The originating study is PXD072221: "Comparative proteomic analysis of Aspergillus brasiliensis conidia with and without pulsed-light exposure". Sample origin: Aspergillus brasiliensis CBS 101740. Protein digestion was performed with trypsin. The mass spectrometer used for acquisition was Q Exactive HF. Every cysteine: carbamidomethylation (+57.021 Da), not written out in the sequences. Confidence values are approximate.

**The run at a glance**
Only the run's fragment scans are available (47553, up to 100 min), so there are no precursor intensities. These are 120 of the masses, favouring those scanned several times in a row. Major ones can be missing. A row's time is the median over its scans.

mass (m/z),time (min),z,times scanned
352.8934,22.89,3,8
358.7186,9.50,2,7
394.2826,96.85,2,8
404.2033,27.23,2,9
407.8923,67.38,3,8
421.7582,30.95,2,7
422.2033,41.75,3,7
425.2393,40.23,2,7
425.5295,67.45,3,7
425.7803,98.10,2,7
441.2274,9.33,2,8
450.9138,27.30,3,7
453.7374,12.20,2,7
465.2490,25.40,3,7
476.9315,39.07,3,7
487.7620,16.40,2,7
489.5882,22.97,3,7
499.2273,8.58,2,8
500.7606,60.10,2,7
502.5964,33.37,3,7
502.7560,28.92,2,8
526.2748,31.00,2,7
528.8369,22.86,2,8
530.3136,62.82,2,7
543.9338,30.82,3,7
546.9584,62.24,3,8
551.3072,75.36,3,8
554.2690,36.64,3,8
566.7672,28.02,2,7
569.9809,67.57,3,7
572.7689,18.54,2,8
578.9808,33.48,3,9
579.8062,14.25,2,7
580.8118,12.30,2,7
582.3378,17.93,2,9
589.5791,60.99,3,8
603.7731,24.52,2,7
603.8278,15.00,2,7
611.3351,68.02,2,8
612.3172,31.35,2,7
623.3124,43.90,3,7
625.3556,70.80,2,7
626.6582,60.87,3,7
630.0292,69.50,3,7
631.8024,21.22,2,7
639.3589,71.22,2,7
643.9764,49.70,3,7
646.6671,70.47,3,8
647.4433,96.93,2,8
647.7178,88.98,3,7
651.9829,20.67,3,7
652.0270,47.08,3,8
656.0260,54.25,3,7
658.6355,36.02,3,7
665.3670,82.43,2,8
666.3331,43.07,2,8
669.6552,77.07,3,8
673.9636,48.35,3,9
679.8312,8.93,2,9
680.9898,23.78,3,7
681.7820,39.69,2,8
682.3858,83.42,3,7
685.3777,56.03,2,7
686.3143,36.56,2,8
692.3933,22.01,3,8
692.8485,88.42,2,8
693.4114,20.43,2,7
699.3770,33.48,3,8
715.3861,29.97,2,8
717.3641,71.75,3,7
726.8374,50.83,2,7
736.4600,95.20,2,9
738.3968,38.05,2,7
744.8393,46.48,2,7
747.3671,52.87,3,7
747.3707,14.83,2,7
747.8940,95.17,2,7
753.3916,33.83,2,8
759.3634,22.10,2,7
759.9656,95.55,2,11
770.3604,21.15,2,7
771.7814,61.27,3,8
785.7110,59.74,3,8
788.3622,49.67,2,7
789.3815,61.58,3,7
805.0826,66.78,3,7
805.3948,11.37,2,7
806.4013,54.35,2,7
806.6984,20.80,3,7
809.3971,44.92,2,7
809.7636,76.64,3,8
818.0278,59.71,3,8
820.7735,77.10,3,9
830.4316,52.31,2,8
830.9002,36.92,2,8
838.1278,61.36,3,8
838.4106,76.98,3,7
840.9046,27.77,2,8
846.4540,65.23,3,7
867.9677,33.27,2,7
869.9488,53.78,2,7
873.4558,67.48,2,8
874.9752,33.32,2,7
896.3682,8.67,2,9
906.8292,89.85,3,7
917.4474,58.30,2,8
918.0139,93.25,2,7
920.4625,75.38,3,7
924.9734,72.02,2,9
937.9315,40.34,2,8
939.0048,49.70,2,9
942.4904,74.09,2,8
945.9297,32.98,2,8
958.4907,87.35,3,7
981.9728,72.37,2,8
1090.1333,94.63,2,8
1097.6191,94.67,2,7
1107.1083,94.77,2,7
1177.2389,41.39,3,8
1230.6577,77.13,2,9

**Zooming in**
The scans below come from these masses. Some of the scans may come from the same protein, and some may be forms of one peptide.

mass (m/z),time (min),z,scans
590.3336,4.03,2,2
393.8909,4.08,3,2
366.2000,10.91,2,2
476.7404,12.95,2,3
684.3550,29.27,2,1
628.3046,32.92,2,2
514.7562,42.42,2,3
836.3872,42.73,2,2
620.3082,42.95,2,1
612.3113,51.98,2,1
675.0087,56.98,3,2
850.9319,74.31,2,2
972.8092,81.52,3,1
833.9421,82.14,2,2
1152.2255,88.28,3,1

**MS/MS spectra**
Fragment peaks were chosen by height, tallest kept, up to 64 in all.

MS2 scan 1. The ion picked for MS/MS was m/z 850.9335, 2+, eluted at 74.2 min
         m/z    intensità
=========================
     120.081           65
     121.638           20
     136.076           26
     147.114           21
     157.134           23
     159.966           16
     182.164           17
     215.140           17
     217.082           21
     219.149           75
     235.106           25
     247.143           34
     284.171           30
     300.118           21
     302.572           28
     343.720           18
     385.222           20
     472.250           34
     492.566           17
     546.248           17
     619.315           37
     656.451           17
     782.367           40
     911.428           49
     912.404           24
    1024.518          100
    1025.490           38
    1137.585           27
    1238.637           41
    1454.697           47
Fragment annotation:
120.081 → immonium F
136.076 → immonium Y
147.114 → y1
215.140 → int. TI
217.082 → int. SE
219.149 → a2
235.106 → int. FS
247.143 → b2
284.171 → y2
385.222 → y3
472.250 → y4
546.248 → b5-H2O
619.315 → y5
911.428 → y7
1024.518 → y8
1137.585 → y9
1238.637 → y10
1454.697 → y12
Candidate: VFSETILEYFSTHK - 0.99

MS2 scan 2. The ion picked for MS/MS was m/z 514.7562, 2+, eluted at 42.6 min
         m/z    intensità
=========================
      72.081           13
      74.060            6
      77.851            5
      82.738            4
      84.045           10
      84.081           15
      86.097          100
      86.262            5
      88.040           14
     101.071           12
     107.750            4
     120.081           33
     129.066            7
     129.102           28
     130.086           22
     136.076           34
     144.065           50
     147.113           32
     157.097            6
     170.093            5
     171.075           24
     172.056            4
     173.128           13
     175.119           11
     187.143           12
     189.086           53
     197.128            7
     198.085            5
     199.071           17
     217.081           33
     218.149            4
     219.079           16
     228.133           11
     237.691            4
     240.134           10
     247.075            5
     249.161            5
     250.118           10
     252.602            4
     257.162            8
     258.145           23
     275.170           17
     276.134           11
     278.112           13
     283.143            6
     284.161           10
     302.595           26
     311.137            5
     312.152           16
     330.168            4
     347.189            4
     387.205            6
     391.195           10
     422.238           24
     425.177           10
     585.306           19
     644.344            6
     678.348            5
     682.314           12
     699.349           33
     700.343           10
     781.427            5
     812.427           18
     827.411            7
Fragment annotation:
74.060 → immonium T
84.045 → immonium Q-NH3
84.081 → immonium K-NH3
86.097 → immonium L/I
88.040 → a1
101.071 → immonium Q
120.081 → immonium F
129.102 → y1-H2O
130.086 → y1-NH3
136.076 → immonium Y
147.113 → y1
189.086 → a2
199.071 → b2-H2O
217.081 → b2
228.133 → int. LN
250.118 → int. NY-CO
257.162 → y2-H2O
258.145 → y2-NH3
275.170 → y2
276.134 → int. FQ
278.112 → int. NY
283.143 → int. YF-CO
311.137 → int. YF
312.152 → b3-H2O
330.168 → b3
391.195 → int. LNY
422.238 → y3
585.306 → y4
682.314 → y5-NH3
699.349 → y5
812.427 → y6
Candidate: DTLNYFQK - 0.99

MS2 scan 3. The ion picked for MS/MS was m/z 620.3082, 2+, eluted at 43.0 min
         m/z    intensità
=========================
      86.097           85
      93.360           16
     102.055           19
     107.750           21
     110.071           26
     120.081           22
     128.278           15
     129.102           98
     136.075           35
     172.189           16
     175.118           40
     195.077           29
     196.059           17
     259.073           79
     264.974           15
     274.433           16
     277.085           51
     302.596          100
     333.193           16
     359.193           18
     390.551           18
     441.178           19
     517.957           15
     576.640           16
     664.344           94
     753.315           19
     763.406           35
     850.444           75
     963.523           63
Fragment annotation:
86.097 → immonium L/I
102.055 → a1
175.118 → y1
259.073 → b2-H2O
277.085 → b2
359.193 → int. SGTI
664.344 → y6
763.406 → y7
850.444 → y8
963.523 → y9
Candidate: EM[Oxidation]LSVSGTIMR - 0.99

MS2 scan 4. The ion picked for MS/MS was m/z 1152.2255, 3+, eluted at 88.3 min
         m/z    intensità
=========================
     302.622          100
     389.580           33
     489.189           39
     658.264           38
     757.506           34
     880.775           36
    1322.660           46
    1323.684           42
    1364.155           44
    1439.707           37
Fragment annotation:
489.189 → b5
1322.660 → y23²⁺
1323.684 → y11
1439.707 → y25²⁺
Candidate: DTSNASSFGFDVTSSQRETLAFLAQVEYNLR as its M+1 isotope - 0.60; alternatively another sequence or form - 0.40

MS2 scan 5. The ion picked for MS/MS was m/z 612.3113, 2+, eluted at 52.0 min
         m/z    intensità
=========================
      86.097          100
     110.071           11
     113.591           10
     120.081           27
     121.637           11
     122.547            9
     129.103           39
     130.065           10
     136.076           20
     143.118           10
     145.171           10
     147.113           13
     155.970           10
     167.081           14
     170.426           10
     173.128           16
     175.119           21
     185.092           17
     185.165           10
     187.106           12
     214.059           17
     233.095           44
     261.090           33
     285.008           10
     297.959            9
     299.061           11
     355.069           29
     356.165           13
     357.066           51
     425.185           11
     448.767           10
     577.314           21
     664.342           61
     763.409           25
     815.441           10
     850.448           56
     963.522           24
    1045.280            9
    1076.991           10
Against scan 3, this peptide measures about 15.99 Da lighter. The peaks in common include that scan's y1, y6, y7, y8 and y9. Moved by the same mass: scan 3's b2 to 261.090.
Fragment annotation:
86.097 → immonium L/I
175.119 → y1
187.106 → int. SV
233.095 → a2
261.090 → b2
356.165 → b3-H2O
577.314 → y5
664.342 → y6
763.409 → y7
850.448 → y8
963.522 → y9
Candidate: EMLSVSGTIMR - 0.99

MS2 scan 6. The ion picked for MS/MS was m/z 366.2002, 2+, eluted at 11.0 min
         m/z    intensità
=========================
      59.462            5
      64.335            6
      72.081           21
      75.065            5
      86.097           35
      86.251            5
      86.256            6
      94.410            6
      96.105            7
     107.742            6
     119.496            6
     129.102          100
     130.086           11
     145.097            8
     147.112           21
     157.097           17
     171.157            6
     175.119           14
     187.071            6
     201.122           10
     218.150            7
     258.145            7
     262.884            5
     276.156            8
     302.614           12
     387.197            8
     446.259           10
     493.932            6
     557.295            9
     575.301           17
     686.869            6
Fragment annotation:
72.081 → immonium V
86.097 → immonium L/I
129.102 → a2
130.086 → y1-NH3
147.112 → y1
157.097 → b2
187.071 → int. EG
258.145 → a3
276.156 → y2
446.259 → y4
557.295 → y5-H2O
575.301 → y5
Candidate: GVEGIEK - 0.75; alternatively another sequence or form - 0.25

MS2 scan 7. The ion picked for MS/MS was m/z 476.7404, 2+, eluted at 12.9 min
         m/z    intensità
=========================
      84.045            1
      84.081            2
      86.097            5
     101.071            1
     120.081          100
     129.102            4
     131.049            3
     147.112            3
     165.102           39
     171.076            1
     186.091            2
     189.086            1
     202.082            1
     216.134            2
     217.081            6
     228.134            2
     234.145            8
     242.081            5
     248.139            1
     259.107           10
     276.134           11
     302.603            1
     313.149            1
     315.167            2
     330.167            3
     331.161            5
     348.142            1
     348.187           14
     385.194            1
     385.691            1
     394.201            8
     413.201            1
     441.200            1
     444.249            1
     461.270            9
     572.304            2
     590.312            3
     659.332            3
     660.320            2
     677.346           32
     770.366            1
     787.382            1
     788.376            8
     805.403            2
Fragment annotation:
84.045 → immonium E-H2O
84.081 → immonium K-NH3
86.097 → immonium L/I
101.071 → immonium Q
120.081 → immonium F
129.102 → y1-H2O
147.112 → y1
189.086 → int. SE-CO
202.082 → int. NS
216.134 → y2-H2O
217.081 → int. SE
228.134 → int. IN
234.145 → y2
248.139 → a2
259.107 → b2-NH3
276.134 → b2
315.167 → int. INS
330.167 → y6-H2O²⁺
331.161 → y3-NH3
348.187 → y3
394.201 → y7-H2O²⁺
444.249 → y4-NH3
461.270 → y4
572.304 → y5-H2O
590.312 → y5
659.332 → y6-H2O
660.320 → y6-NH3
677.346 → y6
788.376 → y7-NH3
805.403 → y7
Candidate: FQSEINSK - 0.99

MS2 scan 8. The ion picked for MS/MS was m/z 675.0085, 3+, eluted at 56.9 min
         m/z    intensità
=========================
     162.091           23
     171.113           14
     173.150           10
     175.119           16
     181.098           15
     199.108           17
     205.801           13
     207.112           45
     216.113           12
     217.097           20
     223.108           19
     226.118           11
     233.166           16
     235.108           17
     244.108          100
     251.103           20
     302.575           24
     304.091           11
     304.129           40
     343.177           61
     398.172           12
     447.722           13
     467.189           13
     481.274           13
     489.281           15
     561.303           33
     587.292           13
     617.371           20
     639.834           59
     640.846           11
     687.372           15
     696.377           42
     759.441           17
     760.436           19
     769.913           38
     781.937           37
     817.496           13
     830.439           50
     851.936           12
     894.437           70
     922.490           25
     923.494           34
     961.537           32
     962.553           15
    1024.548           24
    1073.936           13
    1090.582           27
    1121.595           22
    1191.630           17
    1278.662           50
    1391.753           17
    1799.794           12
Fragment annotation:
175.119 → y1
207.112 → a2
217.097 → b2-H2O
235.108 → b2
304.129 → b3-H2O
398.172 → int. SYF
467.189 → b4-H2O
481.274 → y9²⁺
489.281 → y4
617.371 → y5
639.834 → y12²⁺
687.372 → y13-H2O²⁺
696.377 → y13²⁺
769.913 → y14²⁺
817.496 → y7
961.537 → y9
1090.582 → y10
1191.630 → y11
1278.662 → y12
1391.753 → y13
Candidate: FSSYFLSTEGSSLKLNSR - 0.99

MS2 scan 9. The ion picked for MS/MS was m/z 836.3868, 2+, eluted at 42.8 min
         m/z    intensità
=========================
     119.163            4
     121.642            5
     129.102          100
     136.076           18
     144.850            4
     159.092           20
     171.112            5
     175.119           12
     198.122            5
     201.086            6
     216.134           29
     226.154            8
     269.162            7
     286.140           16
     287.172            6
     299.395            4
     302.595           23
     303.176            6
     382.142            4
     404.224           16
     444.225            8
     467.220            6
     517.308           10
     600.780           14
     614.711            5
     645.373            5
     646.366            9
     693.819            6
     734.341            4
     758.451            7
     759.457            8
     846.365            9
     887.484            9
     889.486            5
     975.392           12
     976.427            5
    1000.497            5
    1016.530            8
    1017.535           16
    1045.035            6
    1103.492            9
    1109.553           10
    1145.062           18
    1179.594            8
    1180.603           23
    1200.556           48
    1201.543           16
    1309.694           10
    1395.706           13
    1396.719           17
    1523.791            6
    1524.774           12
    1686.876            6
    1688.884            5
Fragment annotation:
136.076 → immonium Y
159.092 → immonium W
171.112 → b2
175.119 → y1
286.140 → b3
467.220 → y3
600.780 → y9²⁺
693.819 → y10²⁺
846.365 → y6
975.392 → y7
1103.492 → y8
1200.556 → y9
Candidate: LGDWPKEYSEYER - 0.99

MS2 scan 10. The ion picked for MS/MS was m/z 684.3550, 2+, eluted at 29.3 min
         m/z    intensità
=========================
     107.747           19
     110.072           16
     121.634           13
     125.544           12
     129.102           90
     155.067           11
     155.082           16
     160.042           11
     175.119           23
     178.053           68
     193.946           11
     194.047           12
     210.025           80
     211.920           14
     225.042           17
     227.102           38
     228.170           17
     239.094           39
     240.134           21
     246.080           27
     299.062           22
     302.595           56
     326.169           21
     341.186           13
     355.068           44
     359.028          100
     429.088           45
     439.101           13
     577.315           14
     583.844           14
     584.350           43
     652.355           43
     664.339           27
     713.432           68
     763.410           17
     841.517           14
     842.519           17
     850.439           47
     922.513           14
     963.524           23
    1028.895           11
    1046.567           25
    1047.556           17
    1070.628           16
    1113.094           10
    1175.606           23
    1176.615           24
Relative to scan 3, this peptide measures about 128.09 Da heavier. Recurring here: that scan's y1, y6, y7, y8 and y9.
Fragment annotation:
175.119 → y1
240.134 → b2-H2O
577.315 → y5
652.355 → precursor-CH4SO²⁺
664.339 → y6
763.410 → y7
850.439 → y8
963.524 → y9
1046.567 → y10-CH4SO
1175.606 → y11-CH4SO
1176.615 → y11-CH4SO iso1
Candidate: KEM[Oxidation]LSVSGTIMR - 0.90

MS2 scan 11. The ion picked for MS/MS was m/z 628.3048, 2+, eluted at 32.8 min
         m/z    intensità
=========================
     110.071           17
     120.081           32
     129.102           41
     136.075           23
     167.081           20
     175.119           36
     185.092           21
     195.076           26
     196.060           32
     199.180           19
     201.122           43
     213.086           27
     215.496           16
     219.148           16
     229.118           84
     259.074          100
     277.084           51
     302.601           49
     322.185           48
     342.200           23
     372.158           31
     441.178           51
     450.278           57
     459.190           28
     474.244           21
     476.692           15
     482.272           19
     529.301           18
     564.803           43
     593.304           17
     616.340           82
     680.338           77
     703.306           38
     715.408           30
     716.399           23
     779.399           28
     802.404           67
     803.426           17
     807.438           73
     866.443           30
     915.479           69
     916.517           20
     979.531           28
Against scan 3, this peptide measures about 15.99 Da heavier. The peaks in common include scan 3's b2 and y1. Shifted by that mass: scan 3's y6 to 680.338, y7 to 779.399, y8 to 866.443, y9 to 979.531.
Fragment annotation:
175.119 → y1
213.086 → b2-CH4SO
259.074 → b2-H2O
277.084 → b2
372.158 → b3-H2O
459.190 → b4-H2O
593.304 → y5
616.340 → y6-CH4SO
680.338 → y6
715.408 → y7-CH4SO
779.399 → y7
866.443 → y8
979.531 → y9
Candidate: EM[Oxidation]LSVSGTIM[Oxidation]R - 0.99

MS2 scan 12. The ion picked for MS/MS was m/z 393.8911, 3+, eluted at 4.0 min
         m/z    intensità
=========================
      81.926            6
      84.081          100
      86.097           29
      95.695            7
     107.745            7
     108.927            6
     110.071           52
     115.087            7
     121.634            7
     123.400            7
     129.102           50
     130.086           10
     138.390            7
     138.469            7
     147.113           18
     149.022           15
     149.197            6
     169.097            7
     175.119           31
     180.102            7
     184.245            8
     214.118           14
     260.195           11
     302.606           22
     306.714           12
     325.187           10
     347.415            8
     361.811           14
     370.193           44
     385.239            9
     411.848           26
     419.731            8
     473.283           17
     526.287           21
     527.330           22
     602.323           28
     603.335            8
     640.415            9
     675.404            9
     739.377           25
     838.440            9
Fragment annotation:
84.081 → immonium K-NH3
86.097 → immonium L/I
110.071 → immonium H
175.119 → y1
214.118 → int. AAA
325.187 → b4-NH3
370.193 → y6²⁺
419.731 → y7²⁺
473.283 → y4
526.287 → y10²⁺
602.323 → y5
739.377 → y6
838.440 → y7
Candidate: KAAAVHENALR - 0.99

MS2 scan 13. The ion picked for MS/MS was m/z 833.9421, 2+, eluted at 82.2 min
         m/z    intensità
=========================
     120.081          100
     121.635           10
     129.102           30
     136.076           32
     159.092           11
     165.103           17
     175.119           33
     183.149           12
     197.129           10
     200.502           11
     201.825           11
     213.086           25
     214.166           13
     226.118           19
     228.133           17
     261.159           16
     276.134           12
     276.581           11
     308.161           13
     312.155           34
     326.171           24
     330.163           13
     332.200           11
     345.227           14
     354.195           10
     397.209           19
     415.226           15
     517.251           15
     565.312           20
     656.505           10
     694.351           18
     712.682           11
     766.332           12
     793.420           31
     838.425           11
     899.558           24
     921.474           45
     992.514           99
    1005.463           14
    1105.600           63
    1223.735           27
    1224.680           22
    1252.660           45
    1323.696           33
Fragment annotation:
120.081 → immonium F
136.076 → immonium Y
175.119 → y1
213.086 → b2-H2O
228.133 → int. QV
261.159 → int. FL
326.171 → b3-H2O
397.209 → b4-H2O
415.226 → b4
565.312 → y4
694.351 → y5
793.420 → y6
921.474 → y7
992.514 → y8
1105.600 → y9
1252.660 → y10
1323.696 → y11
Candidate: ETLAFLAQVEYNLR - 0.99

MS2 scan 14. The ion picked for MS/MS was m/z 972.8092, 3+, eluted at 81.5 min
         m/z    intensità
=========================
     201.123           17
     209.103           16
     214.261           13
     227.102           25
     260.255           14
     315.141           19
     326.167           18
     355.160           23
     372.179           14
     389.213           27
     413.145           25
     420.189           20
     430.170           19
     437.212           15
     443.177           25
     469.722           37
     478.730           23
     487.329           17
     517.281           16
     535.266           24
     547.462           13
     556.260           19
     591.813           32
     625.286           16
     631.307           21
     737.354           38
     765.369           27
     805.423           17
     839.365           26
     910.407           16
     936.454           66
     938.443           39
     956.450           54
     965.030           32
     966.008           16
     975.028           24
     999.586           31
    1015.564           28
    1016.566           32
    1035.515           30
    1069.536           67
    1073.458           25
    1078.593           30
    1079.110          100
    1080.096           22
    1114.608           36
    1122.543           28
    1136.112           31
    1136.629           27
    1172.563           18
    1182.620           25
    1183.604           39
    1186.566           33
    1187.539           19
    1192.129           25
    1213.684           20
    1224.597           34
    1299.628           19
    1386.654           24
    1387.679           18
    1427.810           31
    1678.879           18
Fragment annotation:
209.103 → b2
389.213 → y3
420.189 → b8-H2O²⁺
469.722 → b9-H2O²⁺
478.730 → b9²⁺
517.281 → y4
535.266 → b10²⁺
591.813 → b11²⁺
625.286 → b6
737.354 → y6
839.365 → b8-H2O
936.454 → y8
938.443 → b9-H2O
956.450 → b9
1035.515 → y9
1069.536 → b10
1122.543 → y10
1182.620 → b11
1386.654 → y12
Candidate: HASTVEMTVLLSQMYTSVAQGYQNQK as its M+2 isotope - 0.85; alternatively another sequence or form - 0.15

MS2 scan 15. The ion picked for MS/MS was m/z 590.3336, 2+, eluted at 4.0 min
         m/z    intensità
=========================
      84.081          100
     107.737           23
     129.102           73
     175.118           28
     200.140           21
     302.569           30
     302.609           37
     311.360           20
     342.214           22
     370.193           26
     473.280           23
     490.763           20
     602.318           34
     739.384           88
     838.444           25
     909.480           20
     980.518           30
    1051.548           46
Same neutral mass as scan 12, in a different charge state and at about the same time. Shared peaks include that scan's y1, y4, y5, y6, y6²⁺ and y7.
Fragment annotation:
84.081 → immonium K-NH3
175.118 → y1
200.140 → b2
342.214 → b4
370.193 → y6²⁺
473.280 → y4
490.763 → y9²⁺
602.318 → y5
739.384 → y6
838.444 → y7
909.480 → y8
980.518 → y9
1051.548 → y10
Candidate: KAAAVHENALR - 0.99

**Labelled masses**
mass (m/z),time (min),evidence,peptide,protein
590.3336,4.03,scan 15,KAAAVHENALR,Nephrocystin 3-like N-terminal domain-containing protein (A0A1L9U3L0)
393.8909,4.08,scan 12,KAAAVHENALR,Nephrocystin 3-like N-terminal domain-containing protein (A0A1L9U3L0)
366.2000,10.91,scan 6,GVEGIEK (uncertain),"Nephrocystin 3-like N-terminal domain-containing protein (A0A1L9U3L0), if the peptide is right"
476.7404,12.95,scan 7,FQSEINSK,Nephrocystin 3-like N-terminal domain-containing protein (A0A1L9U3L0)
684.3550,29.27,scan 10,KEM[Oxidation]LSVSGTIMR,Nephrocystin 3-like N-terminal domain-containing protein (A0A1L9U3L0)
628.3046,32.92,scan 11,EM[Oxidation]LSVSGTIM[Oxidation]R,Nephrocystin 3-like N-terminal domain-containing protein (A0A1L9U3L0)
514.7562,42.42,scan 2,DTLNYFQK,Nephrocystin 3-like N-terminal domain-containing protein (A0A1L9U3L0)
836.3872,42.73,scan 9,LGDWPKEYSEYER,Nephrocystin 3-like N-terminal domain-containing protein (A0A1L9U3L0)
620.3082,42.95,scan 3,EM[Oxidation]LSVSGTIMR,Nephrocystin 3-like N-terminal domain-containing protein (A0A1L9U3L0)
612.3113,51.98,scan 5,EMLSVSGTIMR,Nephrocystin 3-like N-terminal domain-containing protein (A0A1L9U3L0)
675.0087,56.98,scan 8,FSSYFLSTEGSSLKLNSR,Nephrocystin 3-like N-terminal domain-containing protein (A0A1L9U3L0)
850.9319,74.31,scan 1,VFSETILEYFSTHK,Nephrocystin 3-like N-terminal domain-containing protein (A0A1L9U3L0)
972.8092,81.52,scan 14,HASTVEMTVLLSQMYTSVAQGYQNQK as its M+2 isotope,Nephrocystin 3-like N-terminal domain-containing protein (A0A1L9U3L0)
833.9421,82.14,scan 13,ETLAFLAQVEYNLR,Nephrocystin 3-like N-terminal domain-containing protein (A0A1L9U3L0)
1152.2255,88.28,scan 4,DTSNASSFGFDVTSSQRETLAFLAQVEYNLR as its M+1 isotope (uncertain),"Nephrocystin 3-like N-terminal domain-containing protein (A0A1L9U3L0), if the peptide is right"

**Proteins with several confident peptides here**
- Scans 1, 2, 3, 5, 7, 8, 9, 10, 11, 12, 13, 14 and 15: 10 peptides of Nephrocystin 3-like N-terminal domain-containing protein (ASPBRDRAFT_211648, A0A1L9U3L0). These scans cover residues 1579-1592, 1618-1625, 1659-1676, 1680-1693, 1769-1788, 1889-1914, 1926-1936 and 1989-2001 of its 2059 residues. Scans 4 and 6 may belong here too.